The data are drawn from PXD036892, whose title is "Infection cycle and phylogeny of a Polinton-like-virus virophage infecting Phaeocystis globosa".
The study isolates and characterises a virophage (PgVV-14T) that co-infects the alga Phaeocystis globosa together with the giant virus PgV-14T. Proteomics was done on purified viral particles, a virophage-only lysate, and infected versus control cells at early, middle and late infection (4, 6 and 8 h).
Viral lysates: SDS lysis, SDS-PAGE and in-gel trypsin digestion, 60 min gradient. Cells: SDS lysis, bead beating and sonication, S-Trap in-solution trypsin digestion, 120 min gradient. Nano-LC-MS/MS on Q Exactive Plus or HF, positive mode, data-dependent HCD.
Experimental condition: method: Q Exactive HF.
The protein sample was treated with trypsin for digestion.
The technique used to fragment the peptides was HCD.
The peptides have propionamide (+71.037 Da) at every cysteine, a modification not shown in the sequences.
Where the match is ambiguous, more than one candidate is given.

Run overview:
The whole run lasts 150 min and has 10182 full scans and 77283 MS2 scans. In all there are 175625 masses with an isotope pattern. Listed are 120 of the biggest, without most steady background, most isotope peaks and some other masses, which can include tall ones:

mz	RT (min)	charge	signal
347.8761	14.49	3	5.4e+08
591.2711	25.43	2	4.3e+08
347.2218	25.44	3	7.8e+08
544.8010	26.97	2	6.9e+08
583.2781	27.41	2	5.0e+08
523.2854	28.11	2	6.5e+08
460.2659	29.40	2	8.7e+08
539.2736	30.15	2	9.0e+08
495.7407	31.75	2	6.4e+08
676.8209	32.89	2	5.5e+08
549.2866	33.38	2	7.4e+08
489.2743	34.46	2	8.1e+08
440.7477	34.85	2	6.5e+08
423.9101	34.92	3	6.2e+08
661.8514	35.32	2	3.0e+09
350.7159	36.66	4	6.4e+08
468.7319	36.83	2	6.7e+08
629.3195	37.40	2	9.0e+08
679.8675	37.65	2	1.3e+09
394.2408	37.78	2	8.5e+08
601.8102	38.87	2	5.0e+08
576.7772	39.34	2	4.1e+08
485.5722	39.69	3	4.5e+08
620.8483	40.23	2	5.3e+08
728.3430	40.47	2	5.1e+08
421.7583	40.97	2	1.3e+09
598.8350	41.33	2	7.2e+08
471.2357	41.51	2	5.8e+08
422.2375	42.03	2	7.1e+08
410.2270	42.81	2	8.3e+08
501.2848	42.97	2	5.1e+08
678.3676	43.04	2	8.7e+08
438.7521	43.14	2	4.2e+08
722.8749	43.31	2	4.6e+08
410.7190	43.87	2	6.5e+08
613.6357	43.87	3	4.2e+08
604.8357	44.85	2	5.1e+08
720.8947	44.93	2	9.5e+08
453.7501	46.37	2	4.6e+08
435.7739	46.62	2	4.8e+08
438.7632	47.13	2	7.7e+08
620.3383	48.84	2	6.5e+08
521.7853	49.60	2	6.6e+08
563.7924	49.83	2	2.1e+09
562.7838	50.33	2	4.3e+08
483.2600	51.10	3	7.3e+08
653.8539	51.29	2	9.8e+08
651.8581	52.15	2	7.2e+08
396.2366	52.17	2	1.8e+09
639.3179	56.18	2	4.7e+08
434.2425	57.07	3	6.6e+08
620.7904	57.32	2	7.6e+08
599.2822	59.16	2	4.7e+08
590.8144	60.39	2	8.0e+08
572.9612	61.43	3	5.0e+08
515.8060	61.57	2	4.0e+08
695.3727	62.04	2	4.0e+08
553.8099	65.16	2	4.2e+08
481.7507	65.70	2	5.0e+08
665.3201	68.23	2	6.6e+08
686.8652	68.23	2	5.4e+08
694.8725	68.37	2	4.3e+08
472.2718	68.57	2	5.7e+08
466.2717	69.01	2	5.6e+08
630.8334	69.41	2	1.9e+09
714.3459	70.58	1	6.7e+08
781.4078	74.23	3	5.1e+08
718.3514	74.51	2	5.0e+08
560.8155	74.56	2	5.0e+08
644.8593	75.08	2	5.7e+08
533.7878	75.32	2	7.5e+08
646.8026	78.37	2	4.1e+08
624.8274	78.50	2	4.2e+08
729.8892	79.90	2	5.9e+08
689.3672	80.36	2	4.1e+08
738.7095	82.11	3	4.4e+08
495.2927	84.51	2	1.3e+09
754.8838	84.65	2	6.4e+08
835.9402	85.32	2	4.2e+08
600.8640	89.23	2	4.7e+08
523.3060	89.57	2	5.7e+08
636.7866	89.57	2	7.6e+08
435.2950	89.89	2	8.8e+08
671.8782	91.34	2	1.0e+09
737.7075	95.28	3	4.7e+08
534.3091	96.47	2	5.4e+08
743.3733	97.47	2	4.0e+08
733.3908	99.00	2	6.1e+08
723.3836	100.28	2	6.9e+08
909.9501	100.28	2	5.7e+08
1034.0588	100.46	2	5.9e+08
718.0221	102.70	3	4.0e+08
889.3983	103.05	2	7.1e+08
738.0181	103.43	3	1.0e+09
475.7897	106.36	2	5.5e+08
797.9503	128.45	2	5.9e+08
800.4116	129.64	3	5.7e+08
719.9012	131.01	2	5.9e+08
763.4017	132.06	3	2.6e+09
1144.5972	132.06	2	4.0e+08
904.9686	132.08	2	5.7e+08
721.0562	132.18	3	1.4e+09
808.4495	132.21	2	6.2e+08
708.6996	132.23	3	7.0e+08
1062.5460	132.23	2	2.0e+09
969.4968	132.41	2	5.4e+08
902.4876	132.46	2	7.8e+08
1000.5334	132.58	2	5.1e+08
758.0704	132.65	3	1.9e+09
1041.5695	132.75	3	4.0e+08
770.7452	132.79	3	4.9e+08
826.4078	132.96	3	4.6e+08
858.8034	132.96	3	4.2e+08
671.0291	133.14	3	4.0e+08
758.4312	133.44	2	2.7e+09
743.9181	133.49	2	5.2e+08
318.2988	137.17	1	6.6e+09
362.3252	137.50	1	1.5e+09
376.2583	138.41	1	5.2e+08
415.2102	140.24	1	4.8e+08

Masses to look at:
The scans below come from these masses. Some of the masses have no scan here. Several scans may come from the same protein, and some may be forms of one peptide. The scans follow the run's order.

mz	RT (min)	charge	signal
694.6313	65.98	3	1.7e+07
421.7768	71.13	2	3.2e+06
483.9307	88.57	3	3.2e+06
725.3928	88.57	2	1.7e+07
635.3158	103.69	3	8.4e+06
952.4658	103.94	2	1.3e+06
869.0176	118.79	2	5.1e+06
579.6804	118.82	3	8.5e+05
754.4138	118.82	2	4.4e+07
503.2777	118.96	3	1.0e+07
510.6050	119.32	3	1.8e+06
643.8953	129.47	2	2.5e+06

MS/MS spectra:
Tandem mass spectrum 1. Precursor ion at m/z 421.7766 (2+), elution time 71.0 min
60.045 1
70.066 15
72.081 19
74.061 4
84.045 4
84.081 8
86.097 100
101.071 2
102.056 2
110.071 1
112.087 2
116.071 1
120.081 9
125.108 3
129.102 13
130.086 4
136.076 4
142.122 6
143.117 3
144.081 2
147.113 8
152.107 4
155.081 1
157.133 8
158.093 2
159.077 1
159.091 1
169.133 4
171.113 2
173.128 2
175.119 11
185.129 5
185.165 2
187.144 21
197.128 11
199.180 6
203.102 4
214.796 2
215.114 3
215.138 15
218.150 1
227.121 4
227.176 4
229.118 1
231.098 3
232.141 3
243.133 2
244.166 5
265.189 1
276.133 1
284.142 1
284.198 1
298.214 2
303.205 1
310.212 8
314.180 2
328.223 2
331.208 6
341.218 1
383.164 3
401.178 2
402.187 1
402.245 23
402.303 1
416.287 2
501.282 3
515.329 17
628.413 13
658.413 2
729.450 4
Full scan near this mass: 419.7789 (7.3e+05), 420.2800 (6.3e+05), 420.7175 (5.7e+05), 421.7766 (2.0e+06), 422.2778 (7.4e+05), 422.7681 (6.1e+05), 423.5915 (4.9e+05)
Best match: LTLLAVGR
Posterior probability: 0.99
Close rivals: none
Source protein: ATP-dependent RNA helicase (PANT1444_LOCUS13631, A0A7S0EV61, Phaeocystis antarctica)
Fragment ions: 72.08: V immonium | 74.06: T immonium | 86.10: L/I immonium | 112.09: R-17 immonium | 143.12: int(AV-28) | 157.13: int(LA-28) | 158.09: y1-17 | 171.11: int(AV) | 175.12: y1 | 185.13: int(LA) | 187.14: a2 | 197.13: b2-18 | 199.18: int(LL-28) | 215.11: y2-17 | 215.14: b2 | 227.18: int(LL) | 232.14: y2 | 284.20: int(LAV) | 298.21: int(LLA) | 310.21: b3-18 | 314.18: y3-17 | 328.22: b3 | 331.21: y3 | 341.22: int(LAVG) | 402.25: y4 | 515.33: y5 | 628.41: y6

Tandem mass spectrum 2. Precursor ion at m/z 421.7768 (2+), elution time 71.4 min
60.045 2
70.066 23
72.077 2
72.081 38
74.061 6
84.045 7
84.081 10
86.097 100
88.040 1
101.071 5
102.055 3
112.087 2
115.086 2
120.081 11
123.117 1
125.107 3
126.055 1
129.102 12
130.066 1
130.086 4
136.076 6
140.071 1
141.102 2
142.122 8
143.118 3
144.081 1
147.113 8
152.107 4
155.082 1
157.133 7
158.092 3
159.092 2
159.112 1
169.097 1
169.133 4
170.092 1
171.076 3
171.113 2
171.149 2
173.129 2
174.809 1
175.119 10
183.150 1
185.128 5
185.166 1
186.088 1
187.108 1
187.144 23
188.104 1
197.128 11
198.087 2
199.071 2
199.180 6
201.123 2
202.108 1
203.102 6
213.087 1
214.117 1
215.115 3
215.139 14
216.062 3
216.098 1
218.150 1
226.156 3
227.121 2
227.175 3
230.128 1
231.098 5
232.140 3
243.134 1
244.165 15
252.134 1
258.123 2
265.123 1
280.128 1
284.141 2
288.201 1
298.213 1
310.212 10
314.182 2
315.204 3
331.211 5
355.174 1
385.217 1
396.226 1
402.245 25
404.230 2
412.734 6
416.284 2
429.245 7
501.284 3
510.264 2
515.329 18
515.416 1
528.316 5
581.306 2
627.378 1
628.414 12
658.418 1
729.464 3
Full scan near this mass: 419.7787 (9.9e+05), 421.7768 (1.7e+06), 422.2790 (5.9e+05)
Same precursor as scan 1 and at about the same time. The peaks in common include scan 1's b2, y1, y2, y3, y4, y5 and y6.
Best match: LTLLAVGR
Posterior probability: 0.99
Close rivals: none
Source protein: ATP-dependent RNA helicase (PANT1444_LOCUS13631, A0A7S0EV61, Phaeocystis antarctica)
Fragment ions: 72.08: V immonium | 74.06: T immonium | 86.10: L/I immonium | 112.09: R-17 immonium | 143.12: int(AV-28) | 157.13: int(LA-28) | 158.09: y1-17 | 171.11: int(AV) | 175.12: y1 | 185.13: int(LA) | 187.14: a2 | 197.13: b2-18 | 199.18: int(LL-28) | 215.12: y2-17 | 215.14: b2 | 227.18: int(LL) | 232.14: y2 | 298.21: int(LLA) | 310.21: b3-18 | 314.18: y3-17 | 331.21: y3 | 385.22: y4-17 | 402.25: y4 | 515.33: y5 | 628.41: y6 | 729.46: y7

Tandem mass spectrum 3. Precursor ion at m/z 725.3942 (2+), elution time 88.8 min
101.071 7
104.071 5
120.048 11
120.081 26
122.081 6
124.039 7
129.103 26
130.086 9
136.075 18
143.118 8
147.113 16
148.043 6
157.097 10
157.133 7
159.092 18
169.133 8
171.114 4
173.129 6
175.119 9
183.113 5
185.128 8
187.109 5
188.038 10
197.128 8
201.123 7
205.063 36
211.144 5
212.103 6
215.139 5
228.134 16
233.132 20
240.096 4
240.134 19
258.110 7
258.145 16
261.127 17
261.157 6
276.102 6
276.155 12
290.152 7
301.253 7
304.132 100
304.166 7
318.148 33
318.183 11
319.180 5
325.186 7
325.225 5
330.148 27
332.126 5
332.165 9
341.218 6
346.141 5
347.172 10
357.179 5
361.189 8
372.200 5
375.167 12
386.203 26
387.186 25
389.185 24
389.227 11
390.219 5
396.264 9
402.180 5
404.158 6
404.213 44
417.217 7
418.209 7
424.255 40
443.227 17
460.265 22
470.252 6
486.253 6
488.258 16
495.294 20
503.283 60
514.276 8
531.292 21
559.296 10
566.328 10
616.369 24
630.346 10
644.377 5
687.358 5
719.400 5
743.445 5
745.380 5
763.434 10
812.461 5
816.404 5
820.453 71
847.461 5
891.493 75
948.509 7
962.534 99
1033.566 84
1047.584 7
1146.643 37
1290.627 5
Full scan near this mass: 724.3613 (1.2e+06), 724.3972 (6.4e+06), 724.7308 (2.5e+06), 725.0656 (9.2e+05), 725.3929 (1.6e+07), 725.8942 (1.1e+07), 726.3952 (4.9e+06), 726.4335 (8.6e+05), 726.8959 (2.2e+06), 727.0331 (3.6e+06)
Best match: VGMLASAGFLVQEK
Posterior probability: 0.80
Close rivals: VGMLSAAGFLVQEK [0.15]
Source protein: a variant or close relative of Chlorophyll a-b binding protein, chloroplastic (PANT1444_LOCUS19703, A0A7S0I2G8, Phaeocystis antarctica), if the peptide is right
Fragment ions (top candidate): 101.07: Q immonium | 120.08: F immonium | 129.10: a2 | 130.09: y1-17 | 147.11: y1 | 157.10: b2 | 258.15: y2-18 | 276.16: y2 | 318.18: int(GFL) | 341.22: int(LVQ) | 357.18: int(VQE) | 386.20: y3-18 | 387.19: y3-17 | 404.21: y3 | 486.25: y4-17 | 503.28: y4 | 531.29: a6 | 559.30: b6 | 616.37: y5 | 687.36: b8 | 763.43: y6 | 816.40: b9-18 | 820.45: y7 | 891.49: y8

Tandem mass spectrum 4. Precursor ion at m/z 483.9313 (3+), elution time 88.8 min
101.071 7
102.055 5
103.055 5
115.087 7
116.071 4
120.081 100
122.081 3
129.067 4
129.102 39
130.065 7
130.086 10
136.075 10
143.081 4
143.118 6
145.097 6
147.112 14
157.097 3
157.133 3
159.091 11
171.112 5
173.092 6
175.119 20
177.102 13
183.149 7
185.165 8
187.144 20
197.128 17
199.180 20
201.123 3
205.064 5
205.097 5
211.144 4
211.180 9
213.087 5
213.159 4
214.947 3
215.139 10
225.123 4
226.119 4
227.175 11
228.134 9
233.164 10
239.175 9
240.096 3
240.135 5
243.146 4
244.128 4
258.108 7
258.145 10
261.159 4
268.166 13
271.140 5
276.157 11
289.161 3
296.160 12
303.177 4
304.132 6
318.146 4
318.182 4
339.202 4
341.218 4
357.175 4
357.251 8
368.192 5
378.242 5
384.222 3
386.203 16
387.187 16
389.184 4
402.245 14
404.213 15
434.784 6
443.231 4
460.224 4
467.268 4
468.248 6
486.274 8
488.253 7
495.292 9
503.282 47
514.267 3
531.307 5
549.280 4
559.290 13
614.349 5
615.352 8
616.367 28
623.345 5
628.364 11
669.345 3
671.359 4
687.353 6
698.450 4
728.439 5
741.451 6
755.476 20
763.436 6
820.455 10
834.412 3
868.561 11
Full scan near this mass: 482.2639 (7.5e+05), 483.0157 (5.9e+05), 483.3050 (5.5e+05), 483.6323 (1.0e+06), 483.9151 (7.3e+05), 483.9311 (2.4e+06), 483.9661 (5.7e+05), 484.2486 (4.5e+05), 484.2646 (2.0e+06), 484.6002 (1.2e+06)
Best match: VGMLASAGFLVQEK
Posterior probability: 0.99
Close rivals: none
Source protein: a variant or close relative of Chlorophyll a-b binding protein, chloroplastic (PANT1444_LOCUS19703, A0A7S0I2G8, Phaeocystis antarctica)
Fragment ions: 101.07: Q immonium | 102.06: E immonium | 120.08: F immonium | 129.10: a2 | 130.09: y1-17 | 147.11: y1 | 157.10: b2 | 258.15: y2-18 | 276.16: y2 | 318.18: int(GFL) | 341.22: int(LVQ) | 357.18: int(VQE) | 386.20: y3-18 | 387.19: y3-17 | 404.21: y3 | 503.28: y4 | 559.29: b6 | 616.37: y5 | 669.35: b8-18 | 687.35: b8 | 763.44: y6 | 820.46: y7 | 834.41: b9

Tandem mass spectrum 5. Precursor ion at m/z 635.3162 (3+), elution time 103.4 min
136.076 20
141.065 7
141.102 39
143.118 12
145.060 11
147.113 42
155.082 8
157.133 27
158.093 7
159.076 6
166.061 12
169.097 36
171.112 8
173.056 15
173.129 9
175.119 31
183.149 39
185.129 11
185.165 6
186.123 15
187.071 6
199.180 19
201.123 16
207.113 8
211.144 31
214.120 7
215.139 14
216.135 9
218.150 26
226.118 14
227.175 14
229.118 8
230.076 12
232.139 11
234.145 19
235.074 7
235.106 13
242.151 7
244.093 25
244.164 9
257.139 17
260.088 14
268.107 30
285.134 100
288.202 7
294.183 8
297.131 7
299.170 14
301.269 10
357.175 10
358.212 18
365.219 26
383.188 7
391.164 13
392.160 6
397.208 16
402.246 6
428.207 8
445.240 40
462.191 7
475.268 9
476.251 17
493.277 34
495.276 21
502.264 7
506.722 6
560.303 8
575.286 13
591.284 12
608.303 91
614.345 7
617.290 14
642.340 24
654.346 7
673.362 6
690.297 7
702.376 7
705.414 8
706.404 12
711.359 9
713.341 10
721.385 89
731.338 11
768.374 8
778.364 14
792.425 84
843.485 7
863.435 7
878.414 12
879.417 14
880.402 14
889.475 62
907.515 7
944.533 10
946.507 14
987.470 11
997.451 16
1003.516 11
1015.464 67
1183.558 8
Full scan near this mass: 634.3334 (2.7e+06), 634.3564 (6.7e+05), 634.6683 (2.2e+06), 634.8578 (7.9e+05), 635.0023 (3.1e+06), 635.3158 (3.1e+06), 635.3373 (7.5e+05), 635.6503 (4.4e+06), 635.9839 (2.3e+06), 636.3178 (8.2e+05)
Best match: FHPLFSGDGGPAIDQFAK
Posterior probability: 0.99
Close rivals: none
Source protein: Chlorophyll a-b binding protein, chloroplastic (PANT1444_LOCUS19703, A0A7S0I2G8, Phaeocystis antarctica)
Fragment ions: 141.10: int(PA-28) | 145.06: int(SG) | 147.11: y1 | 155.08: int(GP) | 157.13: int(AI-28) | 169.10: int(PA) | 173.06: int(GD) | 183.15: int(PL-28) | 185.13: int(AI) | 201.12: y2-17 | 207.11: int(FS-28) | 211.14: int(PL) | 218.15: y2 | 226.12: int(GPA) | 229.12: int(ID) | 230.08: int(GDG) | 235.11: int(FS) | 244.09: int(DQ) | 257.14: a2 | 260.09: int(SGD) | 285.13: b2 | 357.18: int(IDQ) | 358.21: int(PLF) | 365.22: y3 | 391.16: int(DQF) | 397.21: int(PAID) | 445.24: y8^2 | 475.27: y4-18 | 476.25: y4-17 | 493.28: y4 | 495.28: b4 | 502.26: y10^2 | 608.30: y5 | 614.35: a5 | 617.29: int(PLFSGD) | 642.34: b5 | 711.36: b6-18 | 721.39: y6 | 792.43: y7 | 879.42: b17^2 | 889.48: y8 | 946.51: y9 | 987.47: a10 | 997.45: b10-18 | 1003.52: y10 | 1015.46: b10 | 1183.56: b12

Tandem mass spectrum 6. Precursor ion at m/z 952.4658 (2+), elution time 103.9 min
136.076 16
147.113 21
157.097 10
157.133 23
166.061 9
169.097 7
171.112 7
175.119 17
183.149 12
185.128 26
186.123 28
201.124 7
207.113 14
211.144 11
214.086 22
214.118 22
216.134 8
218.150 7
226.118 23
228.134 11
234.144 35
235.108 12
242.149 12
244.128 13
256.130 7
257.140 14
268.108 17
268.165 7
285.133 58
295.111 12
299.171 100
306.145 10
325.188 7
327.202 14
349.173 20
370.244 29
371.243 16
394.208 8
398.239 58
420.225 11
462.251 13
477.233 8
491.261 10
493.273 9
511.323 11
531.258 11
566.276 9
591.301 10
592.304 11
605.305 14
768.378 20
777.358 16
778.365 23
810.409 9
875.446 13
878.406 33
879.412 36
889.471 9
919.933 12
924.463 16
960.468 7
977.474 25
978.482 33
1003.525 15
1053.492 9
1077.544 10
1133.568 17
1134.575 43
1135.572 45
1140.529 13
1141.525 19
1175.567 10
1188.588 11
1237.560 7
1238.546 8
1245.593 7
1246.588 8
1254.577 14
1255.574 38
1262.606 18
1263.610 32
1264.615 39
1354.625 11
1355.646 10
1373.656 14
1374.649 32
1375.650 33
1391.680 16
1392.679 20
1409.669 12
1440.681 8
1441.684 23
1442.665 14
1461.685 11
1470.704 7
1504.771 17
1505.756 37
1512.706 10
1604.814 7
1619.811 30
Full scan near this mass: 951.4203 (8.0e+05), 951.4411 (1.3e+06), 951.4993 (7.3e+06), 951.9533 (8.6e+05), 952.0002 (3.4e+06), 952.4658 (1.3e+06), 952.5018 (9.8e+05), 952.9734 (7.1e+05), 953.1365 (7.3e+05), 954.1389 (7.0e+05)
Same neutral mass as scan 5, in a different charge state. Recurring here: scan 5's b2, b17^2, y1, y2, y4, y8 and y10.
Best match: FHPLFSGDGGPAIDQFAK
Posterior probability: 0.90
Close rivals: none
Source protein: Chlorophyll a-b binding protein, chloroplastic (PANT1444_LOCUS19703, A0A7S0I2G8, Phaeocystis antarctica)
Fragment ions: 147.11: y1 | 201.12: y2-17 | 218.15: y2 | 257.14: a2 | 285.13: b2 | 493.27: y4 | 768.38: b7-18 | 810.41: y16^2 | 879.41: b17^2 | 889.47: y8 | 1003.53: y10 | 1175.57: y12 | 1245.59: y13-17 | 1246.59: y13-17+i | 1262.61: y13 | 1391.68: y14-18 | 1392.68: y14-18+i | 1409.67: y14 | 1504.77: y15-18 | 1505.76: y15-17 | 1619.81: y16

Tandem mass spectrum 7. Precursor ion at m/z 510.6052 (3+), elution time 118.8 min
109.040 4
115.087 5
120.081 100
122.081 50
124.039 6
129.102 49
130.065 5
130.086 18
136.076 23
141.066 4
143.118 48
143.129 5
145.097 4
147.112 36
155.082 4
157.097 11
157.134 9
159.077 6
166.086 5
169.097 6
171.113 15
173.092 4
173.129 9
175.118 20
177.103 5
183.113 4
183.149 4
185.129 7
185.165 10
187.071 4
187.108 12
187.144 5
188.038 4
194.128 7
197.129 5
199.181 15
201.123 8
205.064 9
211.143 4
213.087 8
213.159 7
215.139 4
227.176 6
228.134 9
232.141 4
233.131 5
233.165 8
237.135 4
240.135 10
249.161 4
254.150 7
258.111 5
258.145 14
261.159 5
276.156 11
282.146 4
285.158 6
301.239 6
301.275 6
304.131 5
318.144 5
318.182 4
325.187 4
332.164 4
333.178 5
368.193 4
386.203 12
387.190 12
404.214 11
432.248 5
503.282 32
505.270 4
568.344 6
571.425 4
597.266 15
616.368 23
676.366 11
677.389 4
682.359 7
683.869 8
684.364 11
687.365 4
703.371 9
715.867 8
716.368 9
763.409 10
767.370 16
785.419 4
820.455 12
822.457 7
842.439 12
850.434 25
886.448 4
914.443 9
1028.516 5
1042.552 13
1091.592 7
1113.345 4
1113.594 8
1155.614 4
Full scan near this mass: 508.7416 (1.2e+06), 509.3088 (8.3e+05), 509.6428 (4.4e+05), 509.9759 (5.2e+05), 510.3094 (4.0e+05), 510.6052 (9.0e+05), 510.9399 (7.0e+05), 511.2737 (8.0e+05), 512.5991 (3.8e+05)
Best match: no confident match

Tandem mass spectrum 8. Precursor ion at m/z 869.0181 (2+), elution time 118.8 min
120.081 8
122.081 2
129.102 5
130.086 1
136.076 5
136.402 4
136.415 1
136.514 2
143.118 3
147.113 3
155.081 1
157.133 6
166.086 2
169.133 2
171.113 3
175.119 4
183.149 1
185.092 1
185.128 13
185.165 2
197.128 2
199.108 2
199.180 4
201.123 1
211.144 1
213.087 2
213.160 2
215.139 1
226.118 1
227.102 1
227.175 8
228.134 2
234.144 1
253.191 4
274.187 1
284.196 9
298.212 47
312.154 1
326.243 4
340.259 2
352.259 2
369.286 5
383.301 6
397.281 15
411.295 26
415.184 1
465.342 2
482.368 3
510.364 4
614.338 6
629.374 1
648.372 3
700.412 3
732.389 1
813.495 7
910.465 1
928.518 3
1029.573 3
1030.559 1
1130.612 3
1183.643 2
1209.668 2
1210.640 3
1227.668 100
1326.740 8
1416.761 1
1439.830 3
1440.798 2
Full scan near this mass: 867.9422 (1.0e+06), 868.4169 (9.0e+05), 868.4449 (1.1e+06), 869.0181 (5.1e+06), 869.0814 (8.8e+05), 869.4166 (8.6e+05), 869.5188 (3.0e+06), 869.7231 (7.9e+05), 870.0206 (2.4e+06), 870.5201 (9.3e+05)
Best match: AIILVPTTDLAQQVVR
Posterior probability: 0.99
Close rivals: none
Source protein: ATP-dependent RNA helicase (PANT1444_LOCUS13631, A0A7S0EV61, Phaeocystis antarctica)
Fragment ions: 157.13: a2 | 169.13: int(VP-28) | 171.11: int(PT-28) | 175.12: y1 | 185.13: b2 | 185.17: int(LV-28) | 197.13: int(VP) | 199.11: int(PT) | 199.18: int(II-28) | 213.16: int(LV) | 227.18: int(II) | 228.13: int(QV) | 274.19: y2 | 298.21: b3 | 326.24: int(ILV) | 340.26: int(IIL) | 383.30: a4 | 411.30: b4 | 415.18: int(PTTD) | 482.37: a5 | 510.36: b5 | 614.34: y11^2 | 629.37: y5 | 700.41: y6 | 813.50: y7 | 928.52: y8 | 1029.57: y9 | 1130.61: y10 | 1209.67: y11-18 | 1210.64: y11-17 | 1227.67: y11 | 1326.74: y12 | 1439.83: y13

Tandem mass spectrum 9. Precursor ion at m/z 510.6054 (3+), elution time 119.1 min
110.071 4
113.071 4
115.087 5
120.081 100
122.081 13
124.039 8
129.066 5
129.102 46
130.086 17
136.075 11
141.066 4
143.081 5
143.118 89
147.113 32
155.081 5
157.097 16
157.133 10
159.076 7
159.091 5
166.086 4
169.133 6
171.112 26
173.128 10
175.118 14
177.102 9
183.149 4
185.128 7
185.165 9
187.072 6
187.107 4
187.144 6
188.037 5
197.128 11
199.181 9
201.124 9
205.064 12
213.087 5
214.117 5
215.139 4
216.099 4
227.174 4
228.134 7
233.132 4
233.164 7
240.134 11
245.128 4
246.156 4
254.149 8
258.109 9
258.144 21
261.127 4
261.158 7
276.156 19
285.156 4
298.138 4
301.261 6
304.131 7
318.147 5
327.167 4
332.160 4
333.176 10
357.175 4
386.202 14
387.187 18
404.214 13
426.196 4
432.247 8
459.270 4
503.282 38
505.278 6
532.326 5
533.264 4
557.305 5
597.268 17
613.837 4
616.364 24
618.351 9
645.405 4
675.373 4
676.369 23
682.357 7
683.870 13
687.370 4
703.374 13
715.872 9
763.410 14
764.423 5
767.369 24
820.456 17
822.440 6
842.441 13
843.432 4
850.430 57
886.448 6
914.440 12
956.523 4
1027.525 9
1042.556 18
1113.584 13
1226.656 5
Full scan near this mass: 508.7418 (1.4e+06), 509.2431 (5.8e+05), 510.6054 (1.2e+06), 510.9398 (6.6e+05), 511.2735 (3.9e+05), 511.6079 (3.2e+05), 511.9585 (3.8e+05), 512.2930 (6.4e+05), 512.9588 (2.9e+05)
Best match: no confident match

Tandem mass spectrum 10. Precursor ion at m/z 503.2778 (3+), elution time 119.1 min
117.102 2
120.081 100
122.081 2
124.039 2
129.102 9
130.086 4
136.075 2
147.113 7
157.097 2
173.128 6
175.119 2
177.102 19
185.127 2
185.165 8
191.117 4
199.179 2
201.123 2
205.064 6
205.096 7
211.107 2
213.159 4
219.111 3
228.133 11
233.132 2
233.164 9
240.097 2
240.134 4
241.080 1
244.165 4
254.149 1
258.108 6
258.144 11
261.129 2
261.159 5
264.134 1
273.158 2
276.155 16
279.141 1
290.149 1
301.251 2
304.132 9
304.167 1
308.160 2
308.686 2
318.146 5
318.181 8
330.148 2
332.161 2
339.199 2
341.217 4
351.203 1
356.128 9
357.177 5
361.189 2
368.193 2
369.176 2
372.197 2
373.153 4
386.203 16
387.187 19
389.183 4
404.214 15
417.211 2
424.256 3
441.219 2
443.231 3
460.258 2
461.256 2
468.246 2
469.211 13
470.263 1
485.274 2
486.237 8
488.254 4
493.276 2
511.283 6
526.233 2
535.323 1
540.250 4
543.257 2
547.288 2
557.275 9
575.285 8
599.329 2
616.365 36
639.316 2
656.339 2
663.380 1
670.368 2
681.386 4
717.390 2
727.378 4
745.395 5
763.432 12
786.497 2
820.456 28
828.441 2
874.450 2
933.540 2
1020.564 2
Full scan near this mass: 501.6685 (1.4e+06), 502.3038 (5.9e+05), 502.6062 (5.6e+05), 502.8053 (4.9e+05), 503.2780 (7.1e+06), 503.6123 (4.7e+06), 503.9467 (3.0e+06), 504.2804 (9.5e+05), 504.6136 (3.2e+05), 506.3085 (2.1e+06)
Best match: VGM(+15.99)LASLGFLVQEK
Posterior probability: 0.99
Close rivals: none
Source protein: Chlorophyll a-b binding protein, chloroplastic (PANT1444_LOCUS19703, A0A7S0I2G8, Phaeocystis antarctica)
Fragment ions: 120.08: F immonium | 129.10: a2 | 130.09: y1-17 | 147.11: y1 | 157.10: b2 | 173.13: int(SL-28) | 177.10: int(GF-28) | 185.13: int(LA) | 185.17: int(LV-28) | 201.12: int(SL) | 205.06: int(GM(+15.99)) | 205.10: int(GF) | 213.16: int(LV) | 228.13: int(VQ) | 233.16: int(FL-28) | 240.10: int(QE-18) | 240.13: b3-64 | 258.11: int(QE) | 258.14: y2-18 | 261.16: int(FL) | 276.16: y2 | 304.13: b3 | 308.69: y5^2 | 318.15: int(GM(+15.99)L) | 318.18: int(LGF) | 332.16: int(M(+15.99)LA) | 341.22: int(LVQ) | 357.18: int(VQE) | 386.20: y3-18 | 387.19: y3-17 | 389.18: int(GM(+15.99)LA) | 404.21: y3 | 417.21: b4 | 424.26: b5-64 | 460.26: a5 | 470.26: int(LVQE) | 485.27: y4-18 | 488.25: b5 | 511.28: b6-64 | 547.29: a6 | 557.28: b6-18 | 575.29: b6 | 616.37: y5 | 727.38: b8-18 | 745.40: b8 | 763.43: y6 | 820.46: y7 | 874.45: b9-18 | 933.54: y8 | 1020.56: y9

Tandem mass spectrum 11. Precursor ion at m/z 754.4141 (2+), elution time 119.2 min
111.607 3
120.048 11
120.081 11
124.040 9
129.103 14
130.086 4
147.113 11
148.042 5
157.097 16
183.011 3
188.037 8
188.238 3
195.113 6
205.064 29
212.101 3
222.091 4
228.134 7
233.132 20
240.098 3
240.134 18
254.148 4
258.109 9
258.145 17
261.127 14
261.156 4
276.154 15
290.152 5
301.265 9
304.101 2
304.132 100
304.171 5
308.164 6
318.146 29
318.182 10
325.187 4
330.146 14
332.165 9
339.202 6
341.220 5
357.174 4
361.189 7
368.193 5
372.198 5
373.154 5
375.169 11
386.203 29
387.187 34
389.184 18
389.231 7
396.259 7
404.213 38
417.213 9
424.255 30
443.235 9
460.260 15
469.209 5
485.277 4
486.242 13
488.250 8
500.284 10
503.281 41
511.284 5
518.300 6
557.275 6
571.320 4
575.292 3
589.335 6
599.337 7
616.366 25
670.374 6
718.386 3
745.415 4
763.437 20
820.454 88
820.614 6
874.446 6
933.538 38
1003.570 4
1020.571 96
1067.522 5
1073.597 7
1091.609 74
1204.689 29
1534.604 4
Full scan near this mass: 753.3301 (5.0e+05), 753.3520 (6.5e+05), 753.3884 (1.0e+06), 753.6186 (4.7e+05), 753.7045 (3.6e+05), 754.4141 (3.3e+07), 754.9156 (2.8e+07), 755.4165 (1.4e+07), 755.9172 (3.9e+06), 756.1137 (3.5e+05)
The same neutral mass as scan 10, at another charge and at about the same time. Recurring here: scan 10's y1, y2, y3, y5, y6, y7, y8 and y9.
Best match: VGM(+15.99)LASLGFLVQEK
Posterior probability: 0.99
Close rivals: none
Source protein: Chlorophyll a-b binding protein, chloroplastic (PANT1444_LOCUS19703, A0A7S0I2G8, Phaeocystis antarctica)
Fragment ions: 120.08: F immonium | 129.10: a2 | 130.09: y1-17 | 147.11: y1 | 157.10: b2 | 205.06: int(GM(+15.99)) | 228.13: int(VQ) | 233.13: int(M(+15.99)L-28) | 240.10: int(QE-18) | 240.13: b3-64 | 258.11: int(QE) | 258.15: y2-18 | 261.13: int(M(+15.99)L) | 276.15: y2 | 304.13: b3 | 318.15: int(GM(+15.99)L) | 318.18: int(LGF) | 332.17: int(M(+15.99)LA) | 341.22: int(LVQ) | 357.17: int(VQE) | 386.20: y3-18 | 387.19: y3-17 | 389.18: int(GM(+15.99)LA) | 404.21: y3 | 417.21: b4 | 424.26: b5-64 | 460.26: a5 | 485.28: y4-18 | 488.25: b5 | 503.28: y4 | 511.28: b6-64 | 557.28: b6-18 | 575.29: b6 | 599.34: y5-17 | 616.37: y5 | 745.42: p-18^2 | 763.44: y6 | 820.45: y7 | 874.45: b9-18 | 933.54: y8 | 1020.57: y9 | 1073.60: y10-18 | 1091.61: y10 | 1204.69: y11

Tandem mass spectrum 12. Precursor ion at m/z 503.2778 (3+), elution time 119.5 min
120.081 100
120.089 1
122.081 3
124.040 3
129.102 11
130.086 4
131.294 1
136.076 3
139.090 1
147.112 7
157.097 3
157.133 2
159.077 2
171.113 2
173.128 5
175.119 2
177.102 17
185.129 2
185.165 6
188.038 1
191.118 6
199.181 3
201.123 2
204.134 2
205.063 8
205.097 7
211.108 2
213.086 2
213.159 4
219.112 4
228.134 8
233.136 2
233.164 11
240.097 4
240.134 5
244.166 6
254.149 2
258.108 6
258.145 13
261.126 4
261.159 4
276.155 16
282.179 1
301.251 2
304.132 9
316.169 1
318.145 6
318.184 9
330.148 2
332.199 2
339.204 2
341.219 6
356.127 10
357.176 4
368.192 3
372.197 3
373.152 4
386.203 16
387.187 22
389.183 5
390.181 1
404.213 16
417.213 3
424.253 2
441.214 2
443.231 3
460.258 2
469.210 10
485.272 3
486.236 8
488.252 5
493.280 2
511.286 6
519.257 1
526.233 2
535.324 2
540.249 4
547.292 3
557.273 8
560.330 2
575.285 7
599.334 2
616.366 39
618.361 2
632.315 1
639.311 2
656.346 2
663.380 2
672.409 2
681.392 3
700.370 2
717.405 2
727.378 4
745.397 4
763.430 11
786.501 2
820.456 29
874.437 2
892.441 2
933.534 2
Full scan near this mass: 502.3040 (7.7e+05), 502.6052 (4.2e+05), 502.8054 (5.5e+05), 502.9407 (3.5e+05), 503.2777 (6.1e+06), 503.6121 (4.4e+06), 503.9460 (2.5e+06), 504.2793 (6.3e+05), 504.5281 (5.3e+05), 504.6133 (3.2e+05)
Same precursor as scan 10 and at about the same time. The peaks in common include scan 10's b8, y1, y2, y3, y5, y6, y7 and y8.
Best match: VGM(+15.99)LASLGFLVQEK
Posterior probability: 0.99
Close rivals: none
Source protein: Chlorophyll a-b binding protein, chloroplastic (PANT1444_LOCUS19703, A0A7S0I2G8, Phaeocystis antarctica)
Fragment ions: 120.08: F immonium | 129.10: a2 | 130.09: y1-17 | 147.11: y1 | 157.10: b2 | 157.13: int(LA-28) | 159.08: int(AS) | 171.11: int(LG) | 173.13: int(SL-28) | 177.10: int(GF-28) | 185.13: int(LA) | 185.17: int(LV-28) | 201.12: int(SL) | 205.06: int(GM(+15.99)) | 205.10: int(GF) | 213.16: int(LV) | 228.13: int(VQ) | 233.16: int(FL-28) | 240.10: int(QE-18) | 240.13: b3-64 | 258.11: int(QE) | 258.15: y2-18 | 261.13: int(M(+15.99)L) | 261.16: int(FL) | 276.16: y2 | 304.13: b3 | 318.15: int(GM(+15.99)L) | 341.22: int(LVQ) | 357.18: int(VQE) | 386.20: y3-18 | 387.19: y3-17 | 389.18: int(GM(+15.99)LA) | 404.21: y3 | 417.21: b4 | 424.25: b5-64 | 460.26: a5 | 485.27: y4-18 | 488.25: b5 | 511.29: b6-64 | 547.29: a6 | 557.27: b6-18 | 575.29: b6 | 599.33: y5-17 | 616.37: y5 | 681.39: b8-64 | 727.38: b8-18 | 745.40: b8 | 763.43: y6 | 820.46: y7 | 874.44: b9-18 | 933.53: y8

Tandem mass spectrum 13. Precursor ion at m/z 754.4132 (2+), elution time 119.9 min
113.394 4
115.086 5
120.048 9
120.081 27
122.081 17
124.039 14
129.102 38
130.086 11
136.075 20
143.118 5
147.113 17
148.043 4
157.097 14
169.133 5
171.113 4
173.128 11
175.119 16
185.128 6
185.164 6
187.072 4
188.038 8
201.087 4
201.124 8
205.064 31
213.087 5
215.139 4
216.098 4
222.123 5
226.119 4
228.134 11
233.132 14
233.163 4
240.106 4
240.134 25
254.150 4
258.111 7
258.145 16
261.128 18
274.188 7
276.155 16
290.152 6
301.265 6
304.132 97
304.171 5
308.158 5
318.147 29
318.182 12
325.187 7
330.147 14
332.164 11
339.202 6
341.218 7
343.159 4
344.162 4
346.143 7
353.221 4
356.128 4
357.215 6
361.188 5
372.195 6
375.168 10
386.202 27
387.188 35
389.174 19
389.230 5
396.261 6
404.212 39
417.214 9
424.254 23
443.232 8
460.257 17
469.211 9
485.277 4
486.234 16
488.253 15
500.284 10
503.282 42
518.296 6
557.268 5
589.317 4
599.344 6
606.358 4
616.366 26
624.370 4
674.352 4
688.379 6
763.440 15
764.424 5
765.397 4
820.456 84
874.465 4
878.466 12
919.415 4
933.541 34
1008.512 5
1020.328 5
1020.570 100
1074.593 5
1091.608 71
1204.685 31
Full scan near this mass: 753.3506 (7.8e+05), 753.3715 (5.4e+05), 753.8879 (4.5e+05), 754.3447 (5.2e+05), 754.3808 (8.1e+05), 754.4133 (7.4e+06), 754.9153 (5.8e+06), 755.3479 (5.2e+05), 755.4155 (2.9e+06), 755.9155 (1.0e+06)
Same neutral mass as scan 10, at another charge. Shared peaks include scan 10's y1, y2, y3, y5, y6, y7, y8 and y9.
Best match: VGM(+15.99)LASLGFLVQEK
Posterior probability: 0.99
Close rivals: none
Source protein: Chlorophyll a-b binding protein, chloroplastic (PANT1444_LOCUS19703, A0A7S0I2G8, Phaeocystis antarctica)
Fragment ions: 120.08: F immonium | 129.10: a2 | 130.09: y1-17 | 143.12: int(LG-28) | 147.11: y1 | 157.10: b2 | 171.11: int(LG) | 173.13: int(SL-28) | 185.13: int(LA) | 201.12: int(SL) | 205.06: int(GM(+15.99)) | 228.13: int(VQ) | 233.13: int(M(+15.99)L-28) | 240.13: b3-64 | 258.15: y2-18 | 261.13: int(M(+15.99)L) | 276.16: y2 | 304.13: b3 | 318.15: int(GM(+15.99)L) | 318.18: int(LGF) | 332.16: int(M(+15.99)LA) | 341.22: int(LVQ) | 386.20: y3-18 | 387.19: y3-17 | 404.21: y3 | 417.21: b4 | 424.25: b5-64 | 460.26: a5 | 488.25: b5 | 503.28: y4 | 557.27: b6-18 | 599.34: y5-17 | 616.37: y5 | 624.37: b7-64 | 763.44: y6 | 820.46: y7 | 933.54: y8 | 1020.57: y9 | 1091.61: y10 | 1204.69: y11

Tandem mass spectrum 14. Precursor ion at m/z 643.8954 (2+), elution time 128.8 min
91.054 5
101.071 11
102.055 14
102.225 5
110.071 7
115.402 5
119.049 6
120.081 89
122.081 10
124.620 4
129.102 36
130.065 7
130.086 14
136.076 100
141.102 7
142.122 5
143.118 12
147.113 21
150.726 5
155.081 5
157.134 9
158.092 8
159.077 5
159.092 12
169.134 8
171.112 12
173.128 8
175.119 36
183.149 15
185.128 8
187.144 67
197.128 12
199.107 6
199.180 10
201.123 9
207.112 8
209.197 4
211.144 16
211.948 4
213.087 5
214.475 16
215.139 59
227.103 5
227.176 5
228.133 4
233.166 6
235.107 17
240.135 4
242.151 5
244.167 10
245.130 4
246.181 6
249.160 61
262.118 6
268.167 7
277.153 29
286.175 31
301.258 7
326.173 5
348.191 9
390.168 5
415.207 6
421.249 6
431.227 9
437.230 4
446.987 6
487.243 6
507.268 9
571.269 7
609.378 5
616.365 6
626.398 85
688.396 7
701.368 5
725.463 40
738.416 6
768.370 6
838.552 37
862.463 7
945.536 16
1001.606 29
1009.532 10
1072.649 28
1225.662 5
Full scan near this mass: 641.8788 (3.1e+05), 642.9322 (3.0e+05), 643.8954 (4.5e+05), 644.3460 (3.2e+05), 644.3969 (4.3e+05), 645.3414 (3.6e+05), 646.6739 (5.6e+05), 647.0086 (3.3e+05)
Best match: TLAYLVPLLQR
Posterior probability: 0.99
Close rivals: none
Source protein: ATP-dependent RNA helicase (PANT1444_LOCUS13631, A0A7S0EV61, Phaeocystis antarctica)
Fragment ions: 101.07: Q immonium | 136.08: Y immonium | 157.13: int(LA-28) | 158.09: y1-17 | 175.12: y1 | 183.15: int(PL-28) | 185.13: int(LA) | 187.14: a2 | 197.13: b2-18 | 199.18: int(LL-28) | 207.11: int(AY-28) | 211.14: int(PL) | 215.14: b2 | 227.18: int(LL) | 235.11: int(AY) | 242.15: int(LQ) | 249.16: int(YL-28) | 268.17: b3-18 | 277.15: int(YL) | 286.18: b3 | 348.19: int(LAY) | 431.23: b4-18 | 626.40: y5 | 725.46: y6 | 838.55: y7 | 1001.61: y8 | 1072.65: y9

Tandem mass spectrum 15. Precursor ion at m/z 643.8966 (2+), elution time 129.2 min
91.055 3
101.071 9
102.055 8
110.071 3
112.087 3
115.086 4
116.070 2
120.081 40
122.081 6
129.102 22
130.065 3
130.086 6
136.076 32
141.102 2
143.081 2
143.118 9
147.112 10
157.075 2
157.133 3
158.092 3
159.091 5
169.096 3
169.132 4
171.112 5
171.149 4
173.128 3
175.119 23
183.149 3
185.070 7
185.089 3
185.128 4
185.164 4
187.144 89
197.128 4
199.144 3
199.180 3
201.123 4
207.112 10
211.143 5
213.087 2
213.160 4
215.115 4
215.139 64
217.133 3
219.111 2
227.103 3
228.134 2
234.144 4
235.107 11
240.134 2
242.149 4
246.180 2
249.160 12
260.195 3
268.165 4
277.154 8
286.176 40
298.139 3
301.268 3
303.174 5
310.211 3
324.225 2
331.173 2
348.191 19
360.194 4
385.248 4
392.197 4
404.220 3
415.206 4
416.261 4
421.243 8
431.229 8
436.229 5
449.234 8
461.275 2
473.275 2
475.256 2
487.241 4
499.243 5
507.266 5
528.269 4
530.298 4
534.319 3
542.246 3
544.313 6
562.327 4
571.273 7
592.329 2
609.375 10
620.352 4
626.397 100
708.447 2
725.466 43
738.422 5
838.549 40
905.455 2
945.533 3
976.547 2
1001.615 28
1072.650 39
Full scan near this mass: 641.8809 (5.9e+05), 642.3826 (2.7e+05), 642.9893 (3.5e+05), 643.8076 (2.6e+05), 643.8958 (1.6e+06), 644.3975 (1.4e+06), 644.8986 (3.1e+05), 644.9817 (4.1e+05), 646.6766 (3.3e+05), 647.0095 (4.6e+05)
The same precursor as scan 14 and at about the same time. Shared peaks include scan 14's b2, b3, y1, y5, y6, y7, y8 and y9.
Best match: TLAYLVPLLQR
Posterior probability: 0.99
Close rivals: none
Source protein: ATP-dependent RNA helicase (PANT1444_LOCUS13631, A0A7S0EV61, Phaeocystis antarctica)
Fragment ions: 101.07: Q immonium | 112.09: R-17 immonium | 136.08: Y immonium | 157.13: int(LA-28) | 158.09: y1-17 | 175.12: y1 | 183.15: int(PL-28) | 185.13: int(LA) | 185.16: int(LV-28) | 187.14: a2 | 197.13: b2-18 | 207.11: int(AY-28) | 211.14: int(PL) | 213.16: int(LV) | 215.14: b2 | 235.11: int(AY) | 242.15: int(LQ) | 249.16: int(YL-28) | 268.17: b3-18 | 277.15: int(YL) | 286.18: b3 | 303.17: y2 | 310.21: int(LVP) | 324.23: int(PLL) | 348.19: int(LAY) | 416.26: y3 | 421.24: a4 | 431.23: b4-18 | 449.23: b4 | 461.28: int(LAYL) | 473.28: int(YLVP) | 544.31: b5-18 | 562.33: b5 | 609.38: y5-17 | 626.40: y5 | 725.47: y6 | 838.55: y7 | 1001.62: y8 | 1072.65: y9

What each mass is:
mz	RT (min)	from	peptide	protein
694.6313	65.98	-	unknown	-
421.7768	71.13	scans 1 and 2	LTLLAVGR	ATP-dependent RNA helicase (A0A7S0EV61)
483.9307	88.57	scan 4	VGMLASAGFLVQEK	a variant or close relative of Chlorophyll a-b binding protein, chloroplastic (A0A7S0I2G8)
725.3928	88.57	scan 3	VGMLASAGFLVQEK (uncertain)	a variant or close relative of Chlorophyll a-b binding protein, chloroplastic (A0A7S0I2G8), if the peptide is right
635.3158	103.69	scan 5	FHPLFSGDGGPAIDQFAK	Chlorophyll a-b binding protein, chloroplastic (A0A7S0I2G8)
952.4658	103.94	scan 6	FHPLFSGDGGPAIDQFAK	Chlorophyll a-b binding protein, chloroplastic (A0A7S0I2G8)
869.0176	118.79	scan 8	AIILVPTTDLAQQVVR	ATP-dependent RNA helicase (A0A7S0EV61)
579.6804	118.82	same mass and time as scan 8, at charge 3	AIILVPTTDLAQQVVR	ATP-dependent RNA helicase (A0A7S0EV61)
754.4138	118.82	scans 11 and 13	VGM(+15.99)LASLGFLVQEK	Chlorophyll a-b binding protein, chloroplastic (A0A7S0I2G8)
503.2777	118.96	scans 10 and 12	VGM(+15.99)LASLGFLVQEK	Chlorophyll a-b binding protein, chloroplastic (A0A7S0I2G8)
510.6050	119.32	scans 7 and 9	unknown	-
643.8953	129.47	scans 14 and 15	TLAYLVPLLQR	ATP-dependent RNA helicase (A0A7S0EV61)

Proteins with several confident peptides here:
- Scans 1, 2, 8, 14 and 15: 3 peptides of ATP-dependent RNA helicase (PANT1444_LOCUS13631, A0A7S0EV61, Phaeocystis antarctica). These scans cover residues 106-116, 134-149 and 428-435 of its 460 residues.
- Scans 4, 5, 6, 10, 11, 12 and 13: 3 peptides of Chlorophyll a-b binding protein, chloroplastic (PANT1444_LOCUS19703, A0A7S0I2G8, Phaeocystis antarctica) or of its close relatives. Scan 3 may belong here too.